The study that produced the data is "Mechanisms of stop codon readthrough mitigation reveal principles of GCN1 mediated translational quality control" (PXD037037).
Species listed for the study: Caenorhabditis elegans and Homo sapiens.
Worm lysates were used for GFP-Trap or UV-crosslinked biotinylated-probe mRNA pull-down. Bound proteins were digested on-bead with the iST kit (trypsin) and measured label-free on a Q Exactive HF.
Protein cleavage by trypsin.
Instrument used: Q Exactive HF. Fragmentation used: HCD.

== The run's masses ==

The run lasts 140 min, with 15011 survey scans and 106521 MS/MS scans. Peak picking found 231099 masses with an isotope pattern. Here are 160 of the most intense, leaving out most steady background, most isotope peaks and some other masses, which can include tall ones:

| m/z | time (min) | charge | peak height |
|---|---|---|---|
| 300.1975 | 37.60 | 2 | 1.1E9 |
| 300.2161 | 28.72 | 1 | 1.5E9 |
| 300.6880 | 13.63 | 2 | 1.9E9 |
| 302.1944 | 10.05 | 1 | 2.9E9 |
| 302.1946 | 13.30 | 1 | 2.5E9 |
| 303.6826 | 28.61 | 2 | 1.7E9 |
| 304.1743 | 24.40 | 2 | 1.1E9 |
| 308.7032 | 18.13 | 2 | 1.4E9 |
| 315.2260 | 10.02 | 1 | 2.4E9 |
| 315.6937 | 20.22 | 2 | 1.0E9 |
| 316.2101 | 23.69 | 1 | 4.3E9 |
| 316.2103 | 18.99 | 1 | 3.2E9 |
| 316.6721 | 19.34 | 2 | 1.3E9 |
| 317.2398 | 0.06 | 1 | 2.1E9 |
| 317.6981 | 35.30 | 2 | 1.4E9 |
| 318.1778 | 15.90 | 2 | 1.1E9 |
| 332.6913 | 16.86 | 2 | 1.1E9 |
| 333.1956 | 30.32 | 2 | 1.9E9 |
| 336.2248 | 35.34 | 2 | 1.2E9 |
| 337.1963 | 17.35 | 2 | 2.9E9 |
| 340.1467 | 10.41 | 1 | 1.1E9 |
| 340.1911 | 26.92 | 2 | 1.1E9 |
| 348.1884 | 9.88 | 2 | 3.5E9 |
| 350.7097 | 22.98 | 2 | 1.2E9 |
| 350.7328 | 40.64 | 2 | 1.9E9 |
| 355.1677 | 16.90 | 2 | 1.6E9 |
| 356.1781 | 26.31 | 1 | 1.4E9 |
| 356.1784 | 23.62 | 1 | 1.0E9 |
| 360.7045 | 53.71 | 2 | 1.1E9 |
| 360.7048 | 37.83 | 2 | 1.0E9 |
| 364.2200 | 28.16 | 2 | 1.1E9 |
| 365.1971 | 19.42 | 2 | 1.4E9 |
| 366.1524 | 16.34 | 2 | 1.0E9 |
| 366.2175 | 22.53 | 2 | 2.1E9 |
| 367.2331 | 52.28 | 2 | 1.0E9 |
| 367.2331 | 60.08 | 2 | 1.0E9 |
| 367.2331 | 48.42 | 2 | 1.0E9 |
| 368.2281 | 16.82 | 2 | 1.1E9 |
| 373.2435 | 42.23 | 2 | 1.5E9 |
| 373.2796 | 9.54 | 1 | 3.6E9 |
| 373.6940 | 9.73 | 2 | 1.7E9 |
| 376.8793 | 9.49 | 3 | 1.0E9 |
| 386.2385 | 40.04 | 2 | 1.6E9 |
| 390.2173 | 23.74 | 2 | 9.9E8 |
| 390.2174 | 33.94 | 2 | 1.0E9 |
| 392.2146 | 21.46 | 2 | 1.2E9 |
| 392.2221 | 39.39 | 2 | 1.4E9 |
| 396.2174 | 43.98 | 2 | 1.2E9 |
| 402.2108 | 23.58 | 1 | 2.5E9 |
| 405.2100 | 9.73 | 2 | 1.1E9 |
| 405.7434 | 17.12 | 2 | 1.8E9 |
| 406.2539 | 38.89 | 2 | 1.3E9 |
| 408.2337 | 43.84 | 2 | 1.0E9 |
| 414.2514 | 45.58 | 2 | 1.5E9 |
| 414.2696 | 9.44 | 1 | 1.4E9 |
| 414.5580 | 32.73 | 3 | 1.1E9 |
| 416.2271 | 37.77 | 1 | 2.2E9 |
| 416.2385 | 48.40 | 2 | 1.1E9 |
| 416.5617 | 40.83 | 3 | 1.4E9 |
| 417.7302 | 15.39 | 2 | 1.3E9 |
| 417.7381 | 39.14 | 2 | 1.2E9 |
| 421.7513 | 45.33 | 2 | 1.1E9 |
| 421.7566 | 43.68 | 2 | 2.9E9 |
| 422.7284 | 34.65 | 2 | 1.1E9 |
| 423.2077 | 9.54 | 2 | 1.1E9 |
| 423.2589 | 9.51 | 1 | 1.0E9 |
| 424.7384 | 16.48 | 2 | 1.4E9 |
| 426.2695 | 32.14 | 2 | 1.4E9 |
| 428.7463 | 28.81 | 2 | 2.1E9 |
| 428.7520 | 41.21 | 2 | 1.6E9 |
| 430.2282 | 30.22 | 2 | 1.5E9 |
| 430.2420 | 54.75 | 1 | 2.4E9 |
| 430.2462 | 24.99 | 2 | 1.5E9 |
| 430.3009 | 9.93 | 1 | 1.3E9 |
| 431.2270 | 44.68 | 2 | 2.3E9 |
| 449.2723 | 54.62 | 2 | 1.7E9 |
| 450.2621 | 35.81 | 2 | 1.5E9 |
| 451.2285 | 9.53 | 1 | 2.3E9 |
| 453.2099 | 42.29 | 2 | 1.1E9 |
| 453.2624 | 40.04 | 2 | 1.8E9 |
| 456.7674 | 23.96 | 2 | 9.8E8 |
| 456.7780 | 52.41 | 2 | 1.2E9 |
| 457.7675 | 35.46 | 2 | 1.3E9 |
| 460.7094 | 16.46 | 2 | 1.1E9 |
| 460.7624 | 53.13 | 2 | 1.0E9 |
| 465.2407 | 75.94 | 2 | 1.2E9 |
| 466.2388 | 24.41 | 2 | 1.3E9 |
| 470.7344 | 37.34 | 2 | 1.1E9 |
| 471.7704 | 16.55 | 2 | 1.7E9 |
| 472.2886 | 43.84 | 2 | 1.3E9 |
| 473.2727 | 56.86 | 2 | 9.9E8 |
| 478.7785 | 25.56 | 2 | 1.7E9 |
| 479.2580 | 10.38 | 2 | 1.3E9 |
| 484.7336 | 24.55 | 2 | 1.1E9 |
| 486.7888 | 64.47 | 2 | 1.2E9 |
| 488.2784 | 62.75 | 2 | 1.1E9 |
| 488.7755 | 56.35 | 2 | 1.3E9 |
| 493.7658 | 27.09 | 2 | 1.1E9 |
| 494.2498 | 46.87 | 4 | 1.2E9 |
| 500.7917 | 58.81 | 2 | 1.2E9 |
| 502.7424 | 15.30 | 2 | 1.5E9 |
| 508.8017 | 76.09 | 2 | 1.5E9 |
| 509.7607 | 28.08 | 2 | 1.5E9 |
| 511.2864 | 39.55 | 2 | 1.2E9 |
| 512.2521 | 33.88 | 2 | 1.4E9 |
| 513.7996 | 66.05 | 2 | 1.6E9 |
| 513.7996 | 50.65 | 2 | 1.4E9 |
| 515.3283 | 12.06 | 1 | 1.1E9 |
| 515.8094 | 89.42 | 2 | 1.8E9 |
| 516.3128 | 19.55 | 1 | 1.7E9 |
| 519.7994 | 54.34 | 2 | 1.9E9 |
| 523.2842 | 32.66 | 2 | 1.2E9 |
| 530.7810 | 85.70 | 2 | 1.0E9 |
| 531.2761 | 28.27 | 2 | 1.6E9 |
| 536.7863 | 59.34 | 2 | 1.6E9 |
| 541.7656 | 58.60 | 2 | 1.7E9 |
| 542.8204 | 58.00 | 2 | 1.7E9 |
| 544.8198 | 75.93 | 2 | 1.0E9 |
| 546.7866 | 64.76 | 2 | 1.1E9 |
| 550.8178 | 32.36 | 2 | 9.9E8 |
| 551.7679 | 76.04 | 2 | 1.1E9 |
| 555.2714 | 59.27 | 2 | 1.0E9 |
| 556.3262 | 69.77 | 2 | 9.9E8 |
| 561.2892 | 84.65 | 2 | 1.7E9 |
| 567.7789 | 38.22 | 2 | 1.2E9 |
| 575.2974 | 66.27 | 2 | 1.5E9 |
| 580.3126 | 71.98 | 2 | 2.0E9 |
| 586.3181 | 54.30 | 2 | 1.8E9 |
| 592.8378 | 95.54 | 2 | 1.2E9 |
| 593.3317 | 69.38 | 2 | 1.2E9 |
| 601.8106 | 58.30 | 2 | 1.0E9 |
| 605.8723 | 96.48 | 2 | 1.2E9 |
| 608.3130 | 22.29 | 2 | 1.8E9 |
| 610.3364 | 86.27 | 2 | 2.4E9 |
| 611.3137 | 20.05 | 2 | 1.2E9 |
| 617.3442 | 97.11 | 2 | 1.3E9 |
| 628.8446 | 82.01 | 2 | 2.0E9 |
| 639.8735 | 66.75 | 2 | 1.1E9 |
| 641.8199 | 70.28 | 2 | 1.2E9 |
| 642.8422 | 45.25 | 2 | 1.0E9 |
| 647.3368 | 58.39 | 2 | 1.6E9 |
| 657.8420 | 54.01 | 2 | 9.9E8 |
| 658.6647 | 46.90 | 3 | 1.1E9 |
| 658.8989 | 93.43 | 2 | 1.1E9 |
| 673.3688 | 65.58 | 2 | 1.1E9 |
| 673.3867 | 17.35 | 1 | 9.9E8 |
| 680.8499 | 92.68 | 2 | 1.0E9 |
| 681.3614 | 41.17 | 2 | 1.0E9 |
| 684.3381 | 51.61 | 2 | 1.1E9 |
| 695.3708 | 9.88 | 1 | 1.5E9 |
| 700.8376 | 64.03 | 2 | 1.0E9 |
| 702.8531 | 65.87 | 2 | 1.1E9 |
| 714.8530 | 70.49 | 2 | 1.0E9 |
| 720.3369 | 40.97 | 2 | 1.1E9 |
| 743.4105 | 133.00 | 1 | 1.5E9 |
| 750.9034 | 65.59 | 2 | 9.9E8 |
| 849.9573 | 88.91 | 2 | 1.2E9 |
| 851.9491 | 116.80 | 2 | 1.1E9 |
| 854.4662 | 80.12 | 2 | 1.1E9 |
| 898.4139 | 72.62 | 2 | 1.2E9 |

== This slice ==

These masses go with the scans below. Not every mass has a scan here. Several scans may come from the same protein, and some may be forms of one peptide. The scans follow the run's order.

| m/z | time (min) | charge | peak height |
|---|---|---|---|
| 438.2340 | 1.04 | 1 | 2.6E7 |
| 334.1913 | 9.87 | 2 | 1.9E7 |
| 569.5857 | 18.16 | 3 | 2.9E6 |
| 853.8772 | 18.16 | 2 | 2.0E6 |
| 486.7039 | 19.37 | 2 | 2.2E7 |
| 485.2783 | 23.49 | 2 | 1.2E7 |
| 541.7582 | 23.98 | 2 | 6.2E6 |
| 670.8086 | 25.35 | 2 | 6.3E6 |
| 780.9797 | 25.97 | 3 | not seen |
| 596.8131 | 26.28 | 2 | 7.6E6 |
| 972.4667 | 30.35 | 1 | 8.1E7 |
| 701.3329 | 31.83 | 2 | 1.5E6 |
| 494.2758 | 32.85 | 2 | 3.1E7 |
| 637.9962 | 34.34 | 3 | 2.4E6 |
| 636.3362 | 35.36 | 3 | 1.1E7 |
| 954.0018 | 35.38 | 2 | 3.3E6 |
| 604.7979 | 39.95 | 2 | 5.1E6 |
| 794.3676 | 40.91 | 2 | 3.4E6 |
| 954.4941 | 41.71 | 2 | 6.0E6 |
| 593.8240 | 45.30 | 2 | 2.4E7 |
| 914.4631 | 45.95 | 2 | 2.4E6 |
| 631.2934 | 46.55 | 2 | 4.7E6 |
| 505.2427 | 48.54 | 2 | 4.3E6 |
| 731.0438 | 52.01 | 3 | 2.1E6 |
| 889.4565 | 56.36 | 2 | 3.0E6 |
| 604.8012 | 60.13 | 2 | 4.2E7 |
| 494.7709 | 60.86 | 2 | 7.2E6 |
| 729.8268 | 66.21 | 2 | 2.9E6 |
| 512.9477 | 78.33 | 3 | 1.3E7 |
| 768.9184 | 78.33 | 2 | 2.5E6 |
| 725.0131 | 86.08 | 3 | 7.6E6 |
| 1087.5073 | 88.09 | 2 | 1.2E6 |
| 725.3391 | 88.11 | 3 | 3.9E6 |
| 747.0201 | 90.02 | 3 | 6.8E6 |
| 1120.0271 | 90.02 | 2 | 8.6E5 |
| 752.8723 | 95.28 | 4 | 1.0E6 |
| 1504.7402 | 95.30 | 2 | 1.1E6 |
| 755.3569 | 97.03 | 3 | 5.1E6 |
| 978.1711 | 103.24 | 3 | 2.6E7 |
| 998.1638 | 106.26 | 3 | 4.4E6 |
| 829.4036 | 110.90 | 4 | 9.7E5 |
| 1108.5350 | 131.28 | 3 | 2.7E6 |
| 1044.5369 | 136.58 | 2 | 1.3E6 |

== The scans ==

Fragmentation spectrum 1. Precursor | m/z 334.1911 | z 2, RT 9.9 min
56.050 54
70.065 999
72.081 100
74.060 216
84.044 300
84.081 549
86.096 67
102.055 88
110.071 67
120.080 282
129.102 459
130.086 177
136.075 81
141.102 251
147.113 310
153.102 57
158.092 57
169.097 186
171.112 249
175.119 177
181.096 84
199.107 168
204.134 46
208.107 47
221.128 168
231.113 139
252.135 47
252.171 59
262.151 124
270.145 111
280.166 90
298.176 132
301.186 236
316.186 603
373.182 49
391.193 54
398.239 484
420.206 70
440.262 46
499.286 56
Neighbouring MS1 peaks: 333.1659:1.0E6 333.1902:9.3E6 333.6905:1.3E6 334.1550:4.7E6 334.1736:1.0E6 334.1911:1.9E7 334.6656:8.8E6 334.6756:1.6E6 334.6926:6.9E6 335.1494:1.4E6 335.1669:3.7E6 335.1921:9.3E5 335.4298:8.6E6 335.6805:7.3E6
Proposed sequence: APTPPGK (0.99)
Fragment assignments:
70.065	imm. P
84.081	imm. K-NH3
398.239	y4
129.102	y1-H2O
147.113	y1
141.102	a2
301.186	y3
74.060	imm. T
169.097	b2
130.086	y1-NH3
270.145	b3
499.286	y5
252.135	b3-H2O
204.134	y2

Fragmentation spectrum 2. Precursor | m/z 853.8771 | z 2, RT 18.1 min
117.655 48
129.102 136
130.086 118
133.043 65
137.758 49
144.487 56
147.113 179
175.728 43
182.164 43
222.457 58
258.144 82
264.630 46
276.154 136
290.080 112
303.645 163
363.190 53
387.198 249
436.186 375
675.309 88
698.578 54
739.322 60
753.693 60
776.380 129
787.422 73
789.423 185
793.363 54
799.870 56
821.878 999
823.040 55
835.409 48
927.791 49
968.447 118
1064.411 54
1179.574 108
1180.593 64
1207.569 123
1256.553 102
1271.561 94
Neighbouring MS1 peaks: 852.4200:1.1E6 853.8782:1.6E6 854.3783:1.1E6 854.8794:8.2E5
Proposed sequence: TERPSGPGGEM(+15.99)GVC(+57.02)EK (0.90)
Fragment assignments:
821.878	prec-CH4SO(2+)
436.186	y3
387.198	b3
147.113	y1
276.154	y2
129.102	y1-H2O
1207.569	b13-CH4SO
130.086	y1-NH3
968.447	b10
1256.553	y13-CH4SO
1271.561	b13
675.309	y6-CH4SO
258.144	y2-H2O
133.043	imm. C(cam)
739.322	y6

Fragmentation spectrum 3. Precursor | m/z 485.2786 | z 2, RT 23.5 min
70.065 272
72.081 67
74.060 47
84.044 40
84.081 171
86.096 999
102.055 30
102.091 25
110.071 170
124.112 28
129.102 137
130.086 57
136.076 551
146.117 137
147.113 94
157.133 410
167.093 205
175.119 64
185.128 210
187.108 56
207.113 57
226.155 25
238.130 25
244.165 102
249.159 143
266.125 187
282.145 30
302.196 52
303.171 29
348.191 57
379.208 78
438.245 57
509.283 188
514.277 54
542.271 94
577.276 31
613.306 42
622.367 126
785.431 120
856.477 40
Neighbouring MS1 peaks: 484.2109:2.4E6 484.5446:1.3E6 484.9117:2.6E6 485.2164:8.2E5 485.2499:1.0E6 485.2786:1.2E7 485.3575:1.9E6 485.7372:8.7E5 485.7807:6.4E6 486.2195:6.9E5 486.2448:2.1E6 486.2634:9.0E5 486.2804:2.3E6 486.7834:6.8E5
Proposed sequence: LAYIAH(+57.02)PK (0.90)
Fragment assignments:
86.096	imm. L/I
136.076	imm. Y
157.133	a2
70.065	imm. P
185.128	b2
509.283	y4
266.125	int(AH(+57.02))
84.081	imm. K-NH3
110.071	imm. H
129.102	y1-H2O
622.367	y5
785.431	y6
244.165	y2
542.271	int(YIAH(+57.02))
147.113	y1
379.208	int(IAH(+57.02))
348.191	b3
438.245	y3
130.086	y1-NH3
303.171	y5-NH3(2+)
226.155	y2-H2O
238.130	int(AH(+57.02)-CO)

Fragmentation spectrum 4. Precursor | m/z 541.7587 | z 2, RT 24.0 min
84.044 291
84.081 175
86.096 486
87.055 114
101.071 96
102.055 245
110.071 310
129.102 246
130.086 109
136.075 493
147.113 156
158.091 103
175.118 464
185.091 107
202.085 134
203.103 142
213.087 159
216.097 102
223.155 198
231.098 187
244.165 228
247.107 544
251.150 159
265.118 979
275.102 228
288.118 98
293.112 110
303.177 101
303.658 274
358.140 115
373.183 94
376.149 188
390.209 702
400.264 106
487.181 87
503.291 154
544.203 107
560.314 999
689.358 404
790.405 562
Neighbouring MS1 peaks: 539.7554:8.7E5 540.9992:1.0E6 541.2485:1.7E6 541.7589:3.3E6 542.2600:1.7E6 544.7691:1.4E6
Proposed sequence: EYTEGISQR (0.99)
Fragment assignments:
560.314	y5
265.118	a2
390.209	y3
790.405	y7
136.075	imm. Y
86.096	imm. L/I
175.118	y1
689.358	y6
84.044	imm. E-H2O
102.055	a1
275.102	b2-H2O
376.149	b3-H2O
231.098	int(TE)
213.087	int(TE-H2O)
503.291	y4
203.103	int(TE-CO)
293.112	b2
158.091	y1-NH3
216.097	int(SQ)
303.177	y2
288.118	int(TEG)
101.071	imm. Q
373.183	y3-NH3

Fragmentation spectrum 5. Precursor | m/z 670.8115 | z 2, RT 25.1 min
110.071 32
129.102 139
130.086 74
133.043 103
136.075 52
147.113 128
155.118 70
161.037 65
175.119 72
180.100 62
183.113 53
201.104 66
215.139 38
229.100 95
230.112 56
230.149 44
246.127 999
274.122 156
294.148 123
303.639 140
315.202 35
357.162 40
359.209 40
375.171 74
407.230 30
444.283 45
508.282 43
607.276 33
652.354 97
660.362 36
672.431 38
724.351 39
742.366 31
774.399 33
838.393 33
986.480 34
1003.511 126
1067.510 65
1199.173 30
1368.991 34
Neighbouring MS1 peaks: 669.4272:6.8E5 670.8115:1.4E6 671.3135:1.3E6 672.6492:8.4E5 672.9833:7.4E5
Proposed sequence: C(+57.02)ITQNSETIM(+15.99)K (0.99)
Fragment assignments:
246.127	a2
274.122	b2
129.102	y1-H2O
147.113	y1
1003.511	y9-CH4SO
294.148	y2
133.043	a1
130.086	y1-NH3
375.171	b3
1067.510	y9
230.112	int(TQ)
444.283	y4-CH4SO
230.149	y2-CH4SO
508.282	y4
357.162	b3-H2O
724.351	y6
215.139	int(IT)
838.393	y7
774.399	y7-CH4SO
407.230	y3

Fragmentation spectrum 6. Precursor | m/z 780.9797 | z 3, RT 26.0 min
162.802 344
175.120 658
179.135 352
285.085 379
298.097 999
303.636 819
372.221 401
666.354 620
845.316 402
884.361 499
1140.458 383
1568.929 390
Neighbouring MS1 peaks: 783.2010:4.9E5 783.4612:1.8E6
Proposed sequence: HC(+57.02)FTSPDYQQQC(+57.02)HEM(+15.99)AER via the M+1 peak (0.60)
Fragment assignments:
298.097	b2
175.120	y1
845.316	b7

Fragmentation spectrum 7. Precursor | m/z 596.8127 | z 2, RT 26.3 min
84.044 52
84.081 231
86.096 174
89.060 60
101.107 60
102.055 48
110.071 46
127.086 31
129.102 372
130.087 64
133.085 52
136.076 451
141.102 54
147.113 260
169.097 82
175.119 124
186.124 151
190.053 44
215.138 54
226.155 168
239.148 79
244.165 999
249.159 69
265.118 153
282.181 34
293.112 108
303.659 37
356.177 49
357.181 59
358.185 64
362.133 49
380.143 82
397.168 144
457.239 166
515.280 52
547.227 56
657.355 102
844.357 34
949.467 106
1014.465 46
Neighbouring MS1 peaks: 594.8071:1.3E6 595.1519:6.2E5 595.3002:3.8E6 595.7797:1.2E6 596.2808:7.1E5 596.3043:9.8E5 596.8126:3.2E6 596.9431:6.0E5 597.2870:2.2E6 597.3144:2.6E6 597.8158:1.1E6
Proposed sequence: YESLK(+57.02)GVDPK (0.70)
Fragment assignments:
244.165	y2
136.076	imm. Y
129.102	y1-H2O
147.113	y1
84.081	imm. K-NH3
86.096	imm. L/I
226.155	y2-H2O
457.239	int(K(+57.02)GVD)
265.118	a2
293.112	b2
949.467	b8
380.143	b3
130.087	y1-NH3
101.107	imm. K
84.044	imm. E-H2O
515.280	y5
362.133	b3-H2O
102.055	imm. E

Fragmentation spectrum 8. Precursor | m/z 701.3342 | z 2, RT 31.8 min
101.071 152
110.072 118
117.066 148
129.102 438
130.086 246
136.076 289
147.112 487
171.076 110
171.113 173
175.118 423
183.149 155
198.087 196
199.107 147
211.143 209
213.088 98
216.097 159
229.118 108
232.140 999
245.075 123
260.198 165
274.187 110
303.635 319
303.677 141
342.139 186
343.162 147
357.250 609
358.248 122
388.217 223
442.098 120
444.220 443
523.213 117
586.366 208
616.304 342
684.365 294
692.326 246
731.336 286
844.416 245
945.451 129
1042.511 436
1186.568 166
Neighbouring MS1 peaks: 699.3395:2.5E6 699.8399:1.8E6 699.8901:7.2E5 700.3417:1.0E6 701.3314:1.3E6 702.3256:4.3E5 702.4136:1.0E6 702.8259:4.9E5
Proposed sequence: QSGSPTLDTAPN(+0.98)GR (0.99)
Fragment assignments:
232.140	y2
444.220	y4
1042.511	y10
175.118	y1
616.304	y6
731.336	y7
692.326	prec-H2O(2+)
844.416	y8
198.087	b2-H2O
342.139	b4-H2O
171.113	int(PT-CO)
1186.568	y12
216.097	b2
101.071	a1
343.162	int(GSPT)
199.107	int(PT)
229.118	int(LD)
213.088	int(PN(+0.98))

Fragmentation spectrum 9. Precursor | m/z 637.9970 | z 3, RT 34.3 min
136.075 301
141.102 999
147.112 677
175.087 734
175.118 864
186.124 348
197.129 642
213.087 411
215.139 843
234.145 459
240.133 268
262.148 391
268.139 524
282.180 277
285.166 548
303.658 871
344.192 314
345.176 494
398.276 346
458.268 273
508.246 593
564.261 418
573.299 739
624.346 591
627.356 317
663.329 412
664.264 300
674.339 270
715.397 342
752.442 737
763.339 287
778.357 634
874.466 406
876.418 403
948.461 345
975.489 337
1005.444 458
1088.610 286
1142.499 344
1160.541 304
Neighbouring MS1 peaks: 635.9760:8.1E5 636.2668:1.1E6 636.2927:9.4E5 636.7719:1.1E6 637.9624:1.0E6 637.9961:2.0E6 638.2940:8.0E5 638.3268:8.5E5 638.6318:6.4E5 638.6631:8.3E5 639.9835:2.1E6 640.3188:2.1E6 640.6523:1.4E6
Proposed sequence: QRPLEKPDGLDVSDQSK (0.99)
Fragment assignments:
752.442	b6
147.112	y1
778.357	y7
624.346	b5
285.166	b2
268.139	b2-NH3
345.176	y3-NH3
234.145	y2
564.261	y5
663.329	y6
948.461	y9
344.192	y3-H2O
1160.541	y11

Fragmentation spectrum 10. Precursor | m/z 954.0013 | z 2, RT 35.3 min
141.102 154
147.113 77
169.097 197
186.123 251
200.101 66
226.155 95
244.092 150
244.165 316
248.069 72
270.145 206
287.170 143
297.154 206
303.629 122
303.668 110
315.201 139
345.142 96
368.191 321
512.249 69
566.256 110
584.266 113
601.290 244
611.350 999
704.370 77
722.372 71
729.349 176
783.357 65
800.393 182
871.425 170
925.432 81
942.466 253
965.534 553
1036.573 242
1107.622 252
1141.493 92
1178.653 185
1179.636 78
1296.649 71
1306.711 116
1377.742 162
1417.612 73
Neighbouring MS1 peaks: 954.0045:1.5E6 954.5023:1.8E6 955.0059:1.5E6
Proposed sequence: DQTK(+57.02)AQAAAPASVPAQAPK (0.90)
Fragment assignments:
611.350	y6
965.534	y10
368.191	int(PAQA)
244.165	y2
942.466	b9
1107.622	y12
601.290	b5
1036.573	y11
297.154	int(PAQ)
169.097	int(AP)
1178.653	y13
800.393	b7
729.349	b6
871.425	b8
1377.742	y15
141.102	int(AP-CO)
244.092	b2
287.170	int(TK(+57.02))
315.201	y3
1306.711	y14
584.266	b5-NH3
345.142	b3
226.155	y2-H2O
925.432	b9-NH3
147.113	y1
1296.649	b13
512.249	b4-H2O
200.101	int(AQ)
783.357	b7-NH3

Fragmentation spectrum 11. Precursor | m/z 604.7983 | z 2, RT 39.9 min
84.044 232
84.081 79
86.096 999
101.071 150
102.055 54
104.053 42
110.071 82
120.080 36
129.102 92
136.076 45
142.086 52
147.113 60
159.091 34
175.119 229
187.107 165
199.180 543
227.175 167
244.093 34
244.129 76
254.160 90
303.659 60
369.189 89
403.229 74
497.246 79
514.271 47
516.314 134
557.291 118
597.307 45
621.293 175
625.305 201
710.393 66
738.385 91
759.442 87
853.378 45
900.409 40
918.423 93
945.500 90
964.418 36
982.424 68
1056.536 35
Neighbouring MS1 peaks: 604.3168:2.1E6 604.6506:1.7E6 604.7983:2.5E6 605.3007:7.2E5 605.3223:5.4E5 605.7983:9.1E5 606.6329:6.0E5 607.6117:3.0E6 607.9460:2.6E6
Proposed sequence: IIETMPM(+15.99)TEK (0.90)
Fragment assignments:
86.096	imm. L/I
199.180	a2
84.044	imm. E-H2O
621.293	y5
227.175	b2
557.291	y5-CH4SO
918.423	y8-CH4SO
129.102	y1-H2O
84.081	imm. K-NH3
982.424	y8
147.113	y1
102.055	imm. E
853.378	y7
104.053	imm. M
964.418	y8-H2O

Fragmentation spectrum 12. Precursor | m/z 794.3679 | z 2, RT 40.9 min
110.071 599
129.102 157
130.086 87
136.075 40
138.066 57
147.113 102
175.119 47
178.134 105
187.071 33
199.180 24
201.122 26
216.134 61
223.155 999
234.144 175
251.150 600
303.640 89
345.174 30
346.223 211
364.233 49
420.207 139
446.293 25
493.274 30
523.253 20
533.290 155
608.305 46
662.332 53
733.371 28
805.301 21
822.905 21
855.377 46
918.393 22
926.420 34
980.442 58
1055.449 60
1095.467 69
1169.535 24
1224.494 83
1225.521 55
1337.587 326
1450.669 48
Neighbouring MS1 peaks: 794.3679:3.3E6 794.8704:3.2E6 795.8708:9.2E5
Proposed sequence: HILEDSC(+57.02)AELGESK (0.99)
Fragment assignments:
223.155	a2
251.150	b2
110.071	imm. H
1337.587	y12
346.223	b3-H2O
234.144	y2
129.102	y1-H2O
533.290	y5
420.207	y4
147.113	y1
130.086	y1-NH3
1224.494	y11
1095.467	y10
216.134	y2-H2O
1055.449	b9
980.442	y9
662.332	y6
364.233	b3
1450.669	y13
608.305	b5
855.377	b7
926.420	b8
187.071	int(GE)
493.274	b4
345.174	y3-H2O
733.371	y7

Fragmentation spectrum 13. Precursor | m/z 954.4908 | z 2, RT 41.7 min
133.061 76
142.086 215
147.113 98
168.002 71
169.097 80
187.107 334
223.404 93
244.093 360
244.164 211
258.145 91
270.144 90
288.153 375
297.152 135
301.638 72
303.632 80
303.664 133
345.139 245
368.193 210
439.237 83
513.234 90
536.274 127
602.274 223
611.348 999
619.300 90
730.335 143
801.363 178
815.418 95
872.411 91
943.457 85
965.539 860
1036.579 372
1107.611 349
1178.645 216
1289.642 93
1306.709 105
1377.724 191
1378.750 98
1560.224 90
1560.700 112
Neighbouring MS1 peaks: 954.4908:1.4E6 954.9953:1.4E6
Compared with scan 10, the neutral mass is about 0.98 Da heavier. Shared peaks include that scan's y2, y6, y10, y11, y12, y13, y14 and y15. Shifted by that mass: that scan's b5 to 602.274, b6 to 730.335, b7 to 801.363, b8 to 872.411, b9 to 943.457.
Proposed sequence: DQTK(+58.01)AQAAAPASVPAQAPK (0.75)
Fragment assignments:
611.348	y6
965.539	y10
288.153	int(TK(+58.01))
1036.579	y11
244.093	b2
1107.611	y12
187.107	int(SV)
345.139	b3
602.274	b5
1178.645	y13
244.164	y2
368.193	int(PAQA)
1377.724	y15
801.363	b7
730.335	b6
297.152	int(PAQ)
1306.709	y14
147.113	y1
258.145	int(K(+58.01)A)
872.411	b8
513.234	b4-H2O
270.144	int(TK(+58.01)-H2O)
943.457	b9
169.097	int(AP)

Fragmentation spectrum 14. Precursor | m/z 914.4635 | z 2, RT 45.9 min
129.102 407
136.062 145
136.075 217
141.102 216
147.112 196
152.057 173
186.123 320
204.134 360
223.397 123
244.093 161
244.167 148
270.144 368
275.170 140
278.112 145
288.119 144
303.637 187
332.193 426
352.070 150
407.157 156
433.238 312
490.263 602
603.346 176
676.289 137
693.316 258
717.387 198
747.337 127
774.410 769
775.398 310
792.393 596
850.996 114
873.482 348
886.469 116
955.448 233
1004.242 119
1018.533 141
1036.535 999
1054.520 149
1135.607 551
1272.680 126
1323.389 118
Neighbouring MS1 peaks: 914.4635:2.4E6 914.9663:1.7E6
Proposed sequence: YGGETK(+57.02)VYVGNLGTGAGK (0.70)
Fragment assignments:
1036.535	y11
774.410	y9
490.263	y6
792.393	b7
1135.607	y12
332.193	y4
129.102	y1-H2O
204.134	y2
873.482	y10
186.123	y2-H2O
433.238	y5
693.316	b6
955.448	b8
136.075	imm. Y
717.387	y8
147.112	y1
603.346	y7
244.093	int(GGE)
407.157	b4
1054.520	b9
278.112	b3
288.119	int(GET)
1018.533	y11-H2O
275.170	y3
676.289	b6-NH3

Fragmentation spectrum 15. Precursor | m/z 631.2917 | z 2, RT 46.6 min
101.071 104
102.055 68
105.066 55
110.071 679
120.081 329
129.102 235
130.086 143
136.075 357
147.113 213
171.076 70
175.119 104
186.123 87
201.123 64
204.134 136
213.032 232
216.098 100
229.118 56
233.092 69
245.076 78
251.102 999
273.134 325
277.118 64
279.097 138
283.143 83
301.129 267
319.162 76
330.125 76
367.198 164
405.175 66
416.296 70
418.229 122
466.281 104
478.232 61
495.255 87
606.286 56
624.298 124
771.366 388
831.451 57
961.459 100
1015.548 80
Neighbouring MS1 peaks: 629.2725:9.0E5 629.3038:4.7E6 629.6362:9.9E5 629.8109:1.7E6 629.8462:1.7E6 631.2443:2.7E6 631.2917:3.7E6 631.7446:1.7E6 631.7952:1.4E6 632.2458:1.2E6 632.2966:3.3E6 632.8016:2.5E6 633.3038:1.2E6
Proposed sequence: HYWEVEVGDK (0.90)
Fragment assignments:
110.071	imm. H
136.075	imm. Y
273.134	a2
301.129	b2
129.102	y1-H2O
147.113	y1
130.086	y1-NH3
418.229	y4
961.459	y8
319.162	y3
102.055	imm. E

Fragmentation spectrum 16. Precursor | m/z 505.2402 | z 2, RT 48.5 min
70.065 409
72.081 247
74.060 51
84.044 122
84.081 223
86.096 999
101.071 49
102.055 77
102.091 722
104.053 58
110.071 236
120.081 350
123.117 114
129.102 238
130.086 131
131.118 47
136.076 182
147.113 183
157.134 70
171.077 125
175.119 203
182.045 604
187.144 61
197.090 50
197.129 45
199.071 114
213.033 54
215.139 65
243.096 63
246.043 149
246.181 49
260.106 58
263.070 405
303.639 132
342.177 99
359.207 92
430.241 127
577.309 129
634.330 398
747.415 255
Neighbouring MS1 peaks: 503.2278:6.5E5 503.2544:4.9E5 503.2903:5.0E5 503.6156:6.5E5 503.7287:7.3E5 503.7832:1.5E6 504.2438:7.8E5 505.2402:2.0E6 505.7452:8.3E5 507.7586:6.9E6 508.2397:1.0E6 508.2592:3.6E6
Proposed sequence: DM(+15.99)LGFAPSR (0.99)
Fragment assignments:
86.096	imm. L/I
70.065	imm. P
263.070	b2
634.330	y6
120.081	imm. F
747.415	y7
175.119	y1
577.309	y5
430.241	y4
199.071	b2-CH4SO
342.177	y3-NH3
359.207	y3
104.053	imm. M

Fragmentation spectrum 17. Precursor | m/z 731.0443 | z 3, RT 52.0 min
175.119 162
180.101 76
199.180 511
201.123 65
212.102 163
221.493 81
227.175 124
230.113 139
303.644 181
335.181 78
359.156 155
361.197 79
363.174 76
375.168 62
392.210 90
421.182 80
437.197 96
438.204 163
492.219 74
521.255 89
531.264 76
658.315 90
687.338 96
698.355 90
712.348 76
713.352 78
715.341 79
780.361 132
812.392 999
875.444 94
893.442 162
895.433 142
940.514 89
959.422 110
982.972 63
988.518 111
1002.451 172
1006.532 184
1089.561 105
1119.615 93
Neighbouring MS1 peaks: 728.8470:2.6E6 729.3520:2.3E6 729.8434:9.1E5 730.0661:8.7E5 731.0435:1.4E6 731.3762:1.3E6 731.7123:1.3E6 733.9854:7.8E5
Proposed sequence: LLPAGHSVSGSLLM(+15.99)PGHEASSK (0.90)
Fragment assignments:
812.392	y8
199.180	a2
1006.532	b11
227.175	b2
988.518	b11-H2O
959.422	y9
1119.615	b12
392.210	y4
658.315	y6
521.255	y5
421.182	int(PGHE)
715.341	y7
363.174	int(PAGH)
492.219	int(PGHEA)
201.123	int(SL)
982.972	y20(2+)

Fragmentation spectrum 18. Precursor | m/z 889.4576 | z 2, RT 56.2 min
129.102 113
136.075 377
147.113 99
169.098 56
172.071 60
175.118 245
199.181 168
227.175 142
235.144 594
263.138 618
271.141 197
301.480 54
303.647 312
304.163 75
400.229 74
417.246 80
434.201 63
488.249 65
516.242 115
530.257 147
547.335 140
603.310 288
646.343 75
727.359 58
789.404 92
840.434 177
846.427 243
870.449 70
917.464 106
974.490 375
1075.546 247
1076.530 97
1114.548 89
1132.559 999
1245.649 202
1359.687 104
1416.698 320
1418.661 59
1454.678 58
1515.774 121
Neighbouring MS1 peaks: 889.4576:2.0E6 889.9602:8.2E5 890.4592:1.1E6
Proposed sequence: VYVGNLGTGAGK(+58.01)GELER (0.75)
Fragment assignments:
1132.559	y11
263.138	b2
235.144	a2
136.075	imm. Y
974.490	y9
1416.698	y14
603.310	y5
1075.546	y10
175.118	y1
846.427	y7
1245.649	y12
271.141	int(VGN)
1515.774	y15
516.242	b5-NH3
917.464	y8
1359.687	y13
789.404	y6
1114.548	y11-H2O
417.246	y3
646.343	b6
304.163	y2
434.201	int(YVGN)
172.071	int(GN)

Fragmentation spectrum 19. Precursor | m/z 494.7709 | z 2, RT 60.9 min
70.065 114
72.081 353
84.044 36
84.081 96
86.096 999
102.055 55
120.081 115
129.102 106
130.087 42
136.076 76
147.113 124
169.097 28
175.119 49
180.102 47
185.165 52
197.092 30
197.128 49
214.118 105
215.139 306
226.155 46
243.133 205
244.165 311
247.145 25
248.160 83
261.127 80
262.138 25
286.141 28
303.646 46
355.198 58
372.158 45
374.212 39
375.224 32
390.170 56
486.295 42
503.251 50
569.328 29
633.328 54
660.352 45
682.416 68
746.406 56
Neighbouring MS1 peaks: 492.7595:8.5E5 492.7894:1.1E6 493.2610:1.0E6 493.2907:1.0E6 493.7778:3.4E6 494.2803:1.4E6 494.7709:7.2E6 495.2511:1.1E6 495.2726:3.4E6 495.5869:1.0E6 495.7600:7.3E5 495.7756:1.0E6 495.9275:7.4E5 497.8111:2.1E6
Proposed sequence: LEIM(+15.99)LEPK (0.99)
Fragment assignments:
86.096	imm. L/I
244.165	y2
215.139	a2
243.133	b2
147.113	y1
70.065	imm. P
129.102	y1-H2O
84.081	imm. K-NH3
261.127	int(IM(+15.99))
682.416	y6-CH4SO
355.198	y3-H2O
746.406	y6
390.170	int(EIM(+15.99))
102.055	imm. E
633.328	y5
503.251	b4
226.155	y2-H2O
372.158	int(EIM(+15.99)-H2O)
486.295	y4
130.087	y1-NH3
374.212	int(IM(+15.99)L)
84.044	imm. E-H2O
569.328	y5-CH4SO

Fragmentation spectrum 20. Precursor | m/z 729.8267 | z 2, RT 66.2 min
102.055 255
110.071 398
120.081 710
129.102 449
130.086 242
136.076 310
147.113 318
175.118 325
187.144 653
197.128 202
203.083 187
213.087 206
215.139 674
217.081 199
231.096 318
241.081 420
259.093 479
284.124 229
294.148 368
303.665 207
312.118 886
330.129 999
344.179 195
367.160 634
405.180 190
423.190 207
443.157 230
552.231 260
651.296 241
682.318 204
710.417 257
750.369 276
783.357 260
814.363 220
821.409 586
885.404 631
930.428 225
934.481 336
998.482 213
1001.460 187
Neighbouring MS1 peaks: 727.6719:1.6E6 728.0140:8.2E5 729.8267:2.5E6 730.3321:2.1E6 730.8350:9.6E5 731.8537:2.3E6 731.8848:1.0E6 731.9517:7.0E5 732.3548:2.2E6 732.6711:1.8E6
Proposed sequence: EEAMIAYVEEM(+15.99)K (0.99)
Fragment assignments:
330.129	b3
312.118	b3-H2O
885.404	y7
259.093	b2
129.102	y1-H2O
241.081	b2-H2O
294.148	y2
934.481	y8-CH4SO
147.113	y1
231.096	a2
136.076	imm. Y
750.369	y6-CH4SO
552.231	y4
102.055	a1
130.086	y1-NH3
651.296	y5
443.157	b4-H2O
814.363	y6
998.482	y8
423.190	y3
405.180	y3-H2O
203.083	int(AM)

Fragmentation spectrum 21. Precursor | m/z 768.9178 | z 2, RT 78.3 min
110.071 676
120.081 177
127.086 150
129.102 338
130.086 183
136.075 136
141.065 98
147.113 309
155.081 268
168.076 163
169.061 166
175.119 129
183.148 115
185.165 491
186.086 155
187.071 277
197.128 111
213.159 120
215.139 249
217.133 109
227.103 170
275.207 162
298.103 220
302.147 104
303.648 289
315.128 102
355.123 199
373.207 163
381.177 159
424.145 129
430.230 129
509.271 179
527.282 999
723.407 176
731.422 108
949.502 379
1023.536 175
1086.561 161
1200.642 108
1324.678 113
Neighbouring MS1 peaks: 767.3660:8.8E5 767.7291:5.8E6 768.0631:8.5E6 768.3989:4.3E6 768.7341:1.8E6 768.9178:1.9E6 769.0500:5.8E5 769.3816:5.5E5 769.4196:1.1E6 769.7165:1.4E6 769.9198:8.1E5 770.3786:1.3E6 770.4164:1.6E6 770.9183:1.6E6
Proposed sequence: VIGPFYEIVEDKK (0.90)
Fragment assignments:
185.165	a2
129.102	y1-H2O
147.113	y1
130.086	y1-NH3
120.081	imm. F
1023.536	y8
373.207	y3-NH3
275.207	y2
136.075	imm. Y
213.159	b2
1324.678	y11
731.422	y6
302.147	int(GPF)

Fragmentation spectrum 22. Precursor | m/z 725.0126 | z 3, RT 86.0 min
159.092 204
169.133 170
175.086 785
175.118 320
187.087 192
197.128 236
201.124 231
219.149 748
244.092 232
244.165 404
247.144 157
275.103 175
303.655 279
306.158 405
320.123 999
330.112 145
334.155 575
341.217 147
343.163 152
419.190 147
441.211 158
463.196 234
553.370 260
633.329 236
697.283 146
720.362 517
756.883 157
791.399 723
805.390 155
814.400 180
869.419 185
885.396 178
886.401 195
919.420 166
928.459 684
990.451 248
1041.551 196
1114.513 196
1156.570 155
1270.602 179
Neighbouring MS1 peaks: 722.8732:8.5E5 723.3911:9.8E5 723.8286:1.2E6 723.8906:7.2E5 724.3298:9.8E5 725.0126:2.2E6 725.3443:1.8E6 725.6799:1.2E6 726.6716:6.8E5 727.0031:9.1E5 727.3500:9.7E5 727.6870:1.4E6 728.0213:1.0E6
Proposed sequence: DGFVQDIQNDIHASSSLNGR (0.99)
Fragment assignments:
320.123	b3
219.149	int(FV-CO)
791.399	y8
928.459	y9
720.362	y7
175.118	y1
633.329	y6
244.092	int(QD)
201.124	int(SL)
1041.551	y10
886.401	b8-NH3
869.419	y16-NH3(2+)
1270.602	y12
885.396	b8-H2O
247.144	int(FV)
805.390	y15-NH3(2+)
1156.570	y11
343.163	int(VQD)
419.190	b4

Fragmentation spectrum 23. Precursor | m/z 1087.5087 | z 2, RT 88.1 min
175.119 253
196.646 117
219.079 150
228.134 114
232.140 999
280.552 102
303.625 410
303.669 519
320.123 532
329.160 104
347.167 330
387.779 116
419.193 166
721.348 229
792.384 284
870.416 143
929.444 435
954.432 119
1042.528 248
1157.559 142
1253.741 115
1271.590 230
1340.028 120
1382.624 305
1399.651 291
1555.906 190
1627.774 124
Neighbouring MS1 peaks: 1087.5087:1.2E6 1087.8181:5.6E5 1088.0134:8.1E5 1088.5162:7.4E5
Against scan 22, the neutral mass is about 0.99 Da heavier. Shared peaks include that scan's b3, b4 and y1. Moved by the same mass: that scan's y7 to 721.348, y8 to 792.384, y9 to 929.444, y10 to 1042.528, y11 to 1157.559.
Proposed sequence: DGFVQDIQNDIHASSSLN(+0.98)GR (0.99)
Fragment assignments:
232.140	y2
320.123	b3
929.444	y9
347.167	y3
1382.624	b12
1399.651	y13
792.384	y8
175.119	y1
1042.528	y10
1271.590	y12
721.348	y7
419.193	b4
1157.559	y11
1627.774	y15
228.134	int(VQ)

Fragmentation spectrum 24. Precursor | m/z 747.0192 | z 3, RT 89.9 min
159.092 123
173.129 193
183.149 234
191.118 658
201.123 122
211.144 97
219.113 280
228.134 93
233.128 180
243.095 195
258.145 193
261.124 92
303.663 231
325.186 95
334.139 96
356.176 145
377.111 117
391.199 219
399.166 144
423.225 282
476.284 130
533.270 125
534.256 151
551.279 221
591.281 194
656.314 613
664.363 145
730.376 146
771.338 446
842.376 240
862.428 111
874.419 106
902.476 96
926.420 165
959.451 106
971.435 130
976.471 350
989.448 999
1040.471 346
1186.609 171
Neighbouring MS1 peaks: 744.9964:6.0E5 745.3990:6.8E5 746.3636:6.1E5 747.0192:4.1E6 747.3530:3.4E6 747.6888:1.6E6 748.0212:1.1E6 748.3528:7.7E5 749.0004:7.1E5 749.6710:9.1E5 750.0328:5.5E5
Proposed sequence: FADTRPWDPLNDM(+15.99)IQFEK (0.99)
Fragment assignments:
989.448	b8
191.118	a2
976.471	y8-CH4SO
1040.471	y8
423.225	y3
219.113	b2
183.149	int(PL-CO)
551.279	y4
591.281	b5
258.145	y2-H2O
1186.609	y10-CH4SO
926.420	y7
534.256	y4-NH3
664.363	y5
399.166	int(PWD)
971.435	b8-H2O
533.270	y4-H2O
159.092	imm. W
377.111	int(NDM(+15.99))
862.428	y7-CH4SO
874.419	b7
211.144	int(PL)
334.139	b3
325.186	int(PLN)
228.134	int(LN)

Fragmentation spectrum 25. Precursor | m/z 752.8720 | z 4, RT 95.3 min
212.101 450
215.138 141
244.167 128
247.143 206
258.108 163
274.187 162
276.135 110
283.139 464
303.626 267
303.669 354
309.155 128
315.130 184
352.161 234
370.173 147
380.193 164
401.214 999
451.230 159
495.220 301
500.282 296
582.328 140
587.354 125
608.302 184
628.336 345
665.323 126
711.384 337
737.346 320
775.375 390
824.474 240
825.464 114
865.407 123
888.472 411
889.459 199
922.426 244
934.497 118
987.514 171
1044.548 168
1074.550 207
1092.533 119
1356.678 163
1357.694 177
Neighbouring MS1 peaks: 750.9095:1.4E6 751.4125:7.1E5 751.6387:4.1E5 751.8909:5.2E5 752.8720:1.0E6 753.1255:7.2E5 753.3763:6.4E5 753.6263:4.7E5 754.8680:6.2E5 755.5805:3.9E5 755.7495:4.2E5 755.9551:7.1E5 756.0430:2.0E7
Proposed sequence: VAPPNADLEQGFQEGVPNASVIM(+15.99)QVPER (0.90)
Fragment assignments:
401.214	y3
283.139	int(PNA)
888.472	y7
775.375	y6
628.336	y5
495.220	int(PPNAD)
500.282	y4
1074.550	y9
315.130	int(EQG)
608.302	int(PPNADL)
987.514	y8
380.193	int(APPN)
1356.678	y12
370.173	int(PNAS)
582.328	int(PNASVI)
309.155	int(PPN)
665.323	b7
1092.533	b11

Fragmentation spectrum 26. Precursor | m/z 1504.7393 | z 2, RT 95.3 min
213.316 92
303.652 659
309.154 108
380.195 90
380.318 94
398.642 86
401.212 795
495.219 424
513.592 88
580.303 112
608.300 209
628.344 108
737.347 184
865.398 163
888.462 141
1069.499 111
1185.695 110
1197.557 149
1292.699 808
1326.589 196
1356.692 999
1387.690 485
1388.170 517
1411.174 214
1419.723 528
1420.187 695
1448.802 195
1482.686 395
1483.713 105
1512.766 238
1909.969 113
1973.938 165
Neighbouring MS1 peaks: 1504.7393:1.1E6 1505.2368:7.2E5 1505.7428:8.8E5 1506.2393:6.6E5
The same neutral mass as scan 25, in a different charge state and at about the same time. The peaks in common include that scan's y3, y5, y7 and y12.
Proposed sequence: VAPPNADLEQGFQEGVPNASVIM(+15.99)QVPER (0.60)
Fragment assignments:
1356.692	y12
1292.699	y12-CH4SO
401.212	y3
495.219	int(PPNAD)
1512.766	y14
1411.174	y26-NH3(2+)
608.300	int(PPNADL)
1973.938	y18
888.462	y7
1909.969	y18-CH4SO
309.154	int(PPN)
628.344	y5
380.195	int(APPN)

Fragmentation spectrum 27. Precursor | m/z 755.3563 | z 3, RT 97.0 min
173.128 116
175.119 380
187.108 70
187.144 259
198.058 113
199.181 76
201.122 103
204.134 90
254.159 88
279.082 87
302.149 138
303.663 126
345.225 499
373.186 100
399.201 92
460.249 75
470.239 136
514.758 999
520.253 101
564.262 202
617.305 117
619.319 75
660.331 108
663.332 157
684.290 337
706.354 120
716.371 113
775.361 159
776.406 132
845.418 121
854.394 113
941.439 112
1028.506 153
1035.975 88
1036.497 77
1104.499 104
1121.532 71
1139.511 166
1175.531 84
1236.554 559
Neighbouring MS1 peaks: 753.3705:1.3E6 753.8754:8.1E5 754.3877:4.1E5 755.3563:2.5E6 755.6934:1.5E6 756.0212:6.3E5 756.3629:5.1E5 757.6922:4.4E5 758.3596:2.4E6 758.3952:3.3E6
Proposed sequence: PPGFAFVEFEDPRDAEDAVR (0.99)
Fragment assignments:
514.758	y9(2+)
1236.554	b11
345.225	y3
175.119	y1
684.290	int(PRDAED)
775.361	y7
1028.506	y9
302.149	int(PGF)
470.239	b5
845.418	b8
617.305	b6
716.371	b7
660.331	y6
520.253	int(PGFAF)
373.186	int(PGFA)
399.201	b4
254.159	int(PR)
619.319	int(PGFAFV)
460.249	y4
1121.532	b10

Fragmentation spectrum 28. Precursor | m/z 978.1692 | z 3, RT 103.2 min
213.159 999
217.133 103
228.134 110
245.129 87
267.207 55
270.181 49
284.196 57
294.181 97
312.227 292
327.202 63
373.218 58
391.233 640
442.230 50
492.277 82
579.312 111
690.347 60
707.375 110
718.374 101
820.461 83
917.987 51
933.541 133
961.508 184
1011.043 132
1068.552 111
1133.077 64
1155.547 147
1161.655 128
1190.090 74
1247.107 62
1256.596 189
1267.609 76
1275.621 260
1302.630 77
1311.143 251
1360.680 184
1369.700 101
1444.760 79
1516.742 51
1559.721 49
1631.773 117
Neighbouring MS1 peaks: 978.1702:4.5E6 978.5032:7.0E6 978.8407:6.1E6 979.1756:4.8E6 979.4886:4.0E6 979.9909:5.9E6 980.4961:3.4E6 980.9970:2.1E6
Proposed sequence: IVVAGNNEDVSFSRPADLDLIQSTPFK (0.99)
Fragment assignments:
213.159	b2
391.233	y3
312.227	b3
1275.621	y23(2+)
1311.143	y24(2+)
961.508	y17(2+)
1360.680	y25(2+)
933.541	y8
1011.043	y18(2+)
1161.655	y10
579.312	y5
1068.552	y19(2+)
228.134	int(VAG)
707.375	y6
217.133	int(PF-CO)
294.181	y2
245.129	int(PF)
820.461	y7
492.277	y4
1444.760	y13
1302.630	y24-NH3(2+)
1190.090	y21(2+)
1133.077	y20(2+)
327.202	int(VVAG)
1247.107	y22(2+)
690.347	y6-NH3
917.987	y16(2+)
270.181	int(VVA)

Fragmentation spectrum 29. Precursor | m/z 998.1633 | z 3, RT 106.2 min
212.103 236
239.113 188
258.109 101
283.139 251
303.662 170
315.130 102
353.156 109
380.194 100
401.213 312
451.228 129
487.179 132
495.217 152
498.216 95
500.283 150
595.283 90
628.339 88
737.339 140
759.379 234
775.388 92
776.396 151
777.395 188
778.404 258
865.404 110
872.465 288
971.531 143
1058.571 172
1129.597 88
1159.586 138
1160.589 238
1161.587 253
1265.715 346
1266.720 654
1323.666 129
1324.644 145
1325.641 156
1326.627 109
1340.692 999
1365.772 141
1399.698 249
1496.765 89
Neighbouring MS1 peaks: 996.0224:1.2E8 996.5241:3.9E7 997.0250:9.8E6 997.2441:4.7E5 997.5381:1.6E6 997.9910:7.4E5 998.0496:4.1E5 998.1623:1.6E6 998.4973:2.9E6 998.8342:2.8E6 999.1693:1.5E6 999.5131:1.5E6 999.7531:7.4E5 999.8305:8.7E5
Compared with scan 25, the neutral mass is about 15.99 Da lighter. Recurring here: scan 25's y3, y4 and y5. Moved by the same mass: that scan's y6 to 759.379, y7 to 872.465, y8 to 971.531, y9 to 1058.571, y12 to 1340.692.
Proposed sequence: VAPPNADLEQGFQEGVPNASVIMQVPER (0.90)
Fragment assignments:
1340.692	y12
401.213	y3
872.465	y7
778.404	b8
283.139	int(PNA)
759.379	y6
1058.571	y9
495.217	int(PPNAD)
500.283	y4
971.531	y8
1323.666	y12-NH3
315.130	int(EQG)
380.194	y6(2+)
628.339	y5
1129.597	y10

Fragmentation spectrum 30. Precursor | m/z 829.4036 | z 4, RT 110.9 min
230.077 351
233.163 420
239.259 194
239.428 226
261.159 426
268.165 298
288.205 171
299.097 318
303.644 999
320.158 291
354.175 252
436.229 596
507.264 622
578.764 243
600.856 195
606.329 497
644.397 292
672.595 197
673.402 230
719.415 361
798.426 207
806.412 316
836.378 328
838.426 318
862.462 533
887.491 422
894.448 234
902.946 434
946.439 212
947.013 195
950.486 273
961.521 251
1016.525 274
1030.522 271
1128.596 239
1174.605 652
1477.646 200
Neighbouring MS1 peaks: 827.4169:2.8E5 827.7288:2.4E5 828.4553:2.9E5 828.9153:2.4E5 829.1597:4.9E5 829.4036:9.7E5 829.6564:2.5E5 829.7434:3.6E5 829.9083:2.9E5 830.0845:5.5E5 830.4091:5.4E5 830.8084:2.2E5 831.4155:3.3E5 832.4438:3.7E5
Proposed sequence: NDSLYGISN(+0.98)IDTTIEGTSDDLTVVDAASLRR via the M+2 peak (0.50); or NDSLYGISNIDTTIEGTSDDLTVVDAASLRR via the M+3 peak (0.10)
Fragment assignments (first sequence):
1174.605	y22(2+)
902.946	y17(2+)
887.491	y8
230.077	b2
299.097	b3-H2O
838.426	y16(2+)
950.486	y18-H2O(2+)
894.448	y17-NH3(2+)
673.402	y6
600.856	y11(2+)

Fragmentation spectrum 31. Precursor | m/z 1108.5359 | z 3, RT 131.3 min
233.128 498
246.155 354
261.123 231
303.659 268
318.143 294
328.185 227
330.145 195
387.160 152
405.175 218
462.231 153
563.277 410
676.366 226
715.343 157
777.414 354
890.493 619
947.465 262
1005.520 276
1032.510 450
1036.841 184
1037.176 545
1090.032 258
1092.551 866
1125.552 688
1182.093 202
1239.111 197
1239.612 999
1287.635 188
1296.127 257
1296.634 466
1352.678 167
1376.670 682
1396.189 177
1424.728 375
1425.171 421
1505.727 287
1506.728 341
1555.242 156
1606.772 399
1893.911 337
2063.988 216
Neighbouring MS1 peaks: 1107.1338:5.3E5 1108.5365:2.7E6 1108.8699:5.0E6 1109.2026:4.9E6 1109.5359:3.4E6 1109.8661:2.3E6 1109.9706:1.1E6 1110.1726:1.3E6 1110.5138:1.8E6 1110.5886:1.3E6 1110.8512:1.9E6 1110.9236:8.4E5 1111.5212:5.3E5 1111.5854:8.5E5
Proposed sequence: GASPYGSLNNIADGLSSLTEHFSDLTLTSEAR (0.99)
Fragment assignments:
1239.612	y11
1092.551	y10
1125.552	y21(2+)
1376.670	y12
890.493	y8
1037.176	y29(3+)+i
233.128	int(PY-CO)
1296.634	y24(2+)+i
1032.510	y19(2+)
563.277	y5
1606.772	y14
1424.728	y27(2+)
246.155	y2
777.414	y7
1506.728	y13+i
1893.911	y17
318.143	int(PYG)
1505.727	y13
1005.520	y9
947.465	y17(2+)
1090.032	y20(2+)
1296.127	y24(2+)
261.123	int(PY)
676.366	y6
405.175	int(SPYG)
2063.988	y19
1182.093	y22(2+)
1239.111	y23(2+)
1287.635	y24-NH3(2+)
1036.841	y29(3+)
1396.189	y26(2+)
1352.678	y25(2+)
715.343	b8-H2O
462.231	y4

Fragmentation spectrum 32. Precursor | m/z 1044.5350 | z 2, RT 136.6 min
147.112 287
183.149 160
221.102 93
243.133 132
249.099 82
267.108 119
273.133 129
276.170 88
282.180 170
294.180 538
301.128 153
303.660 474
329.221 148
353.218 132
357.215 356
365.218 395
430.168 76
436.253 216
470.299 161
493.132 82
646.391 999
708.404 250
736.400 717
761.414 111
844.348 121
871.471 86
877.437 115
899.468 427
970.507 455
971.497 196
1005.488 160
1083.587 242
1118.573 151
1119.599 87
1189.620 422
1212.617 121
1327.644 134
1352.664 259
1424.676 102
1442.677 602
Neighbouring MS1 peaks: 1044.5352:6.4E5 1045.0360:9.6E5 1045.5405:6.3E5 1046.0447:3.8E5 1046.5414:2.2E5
Proposed sequence: RTVLEHYALEDDPLAAFK (0.99)
Fragment assignments:
646.391	y6
736.400	b6
1442.677	b12
294.180	y2
970.507	b8
899.468	b7
1189.620	y11
365.218	y3
147.112	y1
1352.664	y12
1083.587	b9
436.253	y4
971.497	b17(2+)
282.180	int(PLA)
470.299	b4
1005.488	y9
301.128	int(HY)
1118.573	y10
1327.644	b11
353.218	int(PLAA)
243.133	int(LE)
273.133	int(HY-CO)
1212.617	b10
267.108	int(EH)
761.414	y7
1424.676	b12-H2O
276.170	y2-H2O
871.471	a7
249.099	int(EH-H2O)
430.168	int(EHY)

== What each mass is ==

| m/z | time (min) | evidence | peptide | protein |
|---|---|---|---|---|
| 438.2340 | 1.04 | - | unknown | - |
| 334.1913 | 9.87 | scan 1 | APTPPGK | TCOF1 (or a close relative) |
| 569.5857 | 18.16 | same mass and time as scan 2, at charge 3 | TERPSGPGGEM(+15.99)GVC(+57.02)EK | TRIM27 |
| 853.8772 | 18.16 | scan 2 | TERPSGPGGEM(+15.99)GVC(+57.02)EK | TRIM27 |
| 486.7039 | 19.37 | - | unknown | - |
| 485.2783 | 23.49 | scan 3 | LAYIAH(+57.02)PK | RPL29 |
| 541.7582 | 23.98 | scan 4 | EYTEGISQR | MFF |
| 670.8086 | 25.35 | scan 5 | C(+57.02)ITQNSETIM(+15.99)K | SLC6A15 |
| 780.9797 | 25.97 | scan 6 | HC(+57.02)FTSPDYQQQC(+57.02)HEM(+15.99)AER via the M+1 peak (uncertain) | SDE2, if the peptide is right |
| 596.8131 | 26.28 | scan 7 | YESLK(+57.02)GVDPK (uncertain) | RPL29, if the peptide is right |
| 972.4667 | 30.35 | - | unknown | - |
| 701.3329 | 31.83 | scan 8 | QSGSPTLDTAPN(+0.98)GR | SLC6A15 |
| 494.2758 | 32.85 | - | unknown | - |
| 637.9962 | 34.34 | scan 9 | QRPLEKPDGLDVSDQSK | ZCCHC24 |
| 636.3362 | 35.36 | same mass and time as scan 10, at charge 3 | DQTK(+57.02)AQAAAPASVPAQAPK | RPL29 |
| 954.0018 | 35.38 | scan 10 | DQTK(+57.02)AQAAAPASVPAQAPK | RPL29 |
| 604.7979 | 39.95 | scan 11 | IIETMPM(+15.99)TEK | ACBD5 |
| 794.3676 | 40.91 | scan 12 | HILEDSC(+57.02)AELGESK | SDE2 |
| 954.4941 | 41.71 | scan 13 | DQTK(+58.01)AQAAAPASVPAQAPK (uncertain) | RPL29, if the peptide is right |
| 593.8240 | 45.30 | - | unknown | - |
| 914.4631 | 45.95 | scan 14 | YGGETK(+57.02)VYVGNLGTGAGK (uncertain) | SRSF7, if the peptide is right |
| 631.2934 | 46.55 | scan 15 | HYWEVEVGDK | TRIM27 (or a close relative) |
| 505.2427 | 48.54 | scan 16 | DM(+15.99)LGFAPSR | SLC6A15 |
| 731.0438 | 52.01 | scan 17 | LLPAGHSVSGSLLM(+15.99)PGHEASSK | NGRN |
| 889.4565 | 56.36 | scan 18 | VYVGNLGTGAGK(+58.01)GELER (uncertain) | SRSF7, if the peptide is right |
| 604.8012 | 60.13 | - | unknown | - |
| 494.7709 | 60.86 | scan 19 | LEIM(+15.99)LEPK | SLC6A15 |
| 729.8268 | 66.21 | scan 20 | EEAMIAYVEEM(+15.99)K | ACBD5 |
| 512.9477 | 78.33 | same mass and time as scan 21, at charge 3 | VIGPFYEIVEDKK | ACBD5 |
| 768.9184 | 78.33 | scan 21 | VIGPFYEIVEDKK | ACBD5 |
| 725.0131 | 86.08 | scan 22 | DGFVQDIQNDIHASSSLNGR | ACBD5 |
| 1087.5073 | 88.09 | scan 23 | DGFVQDIQNDIHASSSLN(+0.98)GR | ACBD5 |
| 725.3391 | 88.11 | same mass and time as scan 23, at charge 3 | DGFVQDIQNDIHASSSLN(+0.98)GR | ACBD5 |
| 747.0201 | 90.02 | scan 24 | FADTRPWDPLNDM(+15.99)IQFEK | OSBPL8 |
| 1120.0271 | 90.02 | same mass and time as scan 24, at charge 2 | FADTRPWDPLNDM(+15.99)IQFEK | OSBPL8 |
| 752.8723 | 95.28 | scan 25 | VAPPNADLEQGFQEGVPNASVIM(+15.99)QVPER | MFF |
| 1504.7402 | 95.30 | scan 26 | VAPPNADLEQGFQEGVPNASVIM(+15.99)QVPER (uncertain) | MFF, if the peptide is right |
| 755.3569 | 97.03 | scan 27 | PPGFAFVEFEDPRDAEDAVR | SRSF7 |
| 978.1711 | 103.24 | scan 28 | IVVAGNNEDVSFSRPADLDLIQSTPFK | MFF |
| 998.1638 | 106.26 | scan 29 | VAPPNADLEQGFQEGVPNASVIMQVPER | MFF |
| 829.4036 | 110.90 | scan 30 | NDSLYGISN(+0.98)IDTTIEGTSDDLTVVDAASLRR via the M+2 peak (only a guess) | a variant or close relative of MFF, if the peptide is right |
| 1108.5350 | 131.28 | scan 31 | GASPYGSLNNIADGLSSLTEHFSDLTLTSEAR | ZCCHC24 |
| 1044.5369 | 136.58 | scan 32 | RTVLEHYALEDDPLAAFK | TIMM50 |

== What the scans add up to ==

- Scans 2 and 15: 2 peptides of Zinc finger protein RFP (TRIM27, P14373, Homo sapiens). These scans cover residues 83-98 and 371-380 of its 513 residues. 1 of the peptides could also come from a close relative.
- Scans 3 and 10: 2 peptides of Large ribosomal subunit protein eL29 (RPL29, P47914, Homo sapiens). These scans cover residues 96-103 and 131-149 of its 159 residues. Scans 7 and 13 may belong here too.
- Scans 4, 25, 28 and 29: 3 peptides of Mitochondrial fission factor (MFF, Q9GZY8, Homo sapiens). These scans cover residues 38-46 and 55-109 of its 342 residues. Scans 26 and 30 may belong here too.
- Scans 5, 8, 16 and 19: 4 peptides of Sodium-dependent neutral amino acid transporter B(0)AT2 (SLC6A15, Q9H2J7, Homo sapiens). These scans cover residues 290-297, 367-377, 559-567 and 698-711 of its 730 residues.
- Scans 9 and 31: 2 peptides of Zinc finger CCHC domain-containing protein 24 (ZCCHC24, Q8N2G6, Homo sapiens). These scans cover residues 91-122 and 204-220 of its 241 residues.
- Scans 11, 20, 21, 22 and 23: 4 peptides of Acyl-CoA-binding domain-containing protein 5 (ACBD5, Q5T8D3, Homo sapiens). These scans cover residues 111-122, 124-133, 140-152 and 242-261 of its 534 residues.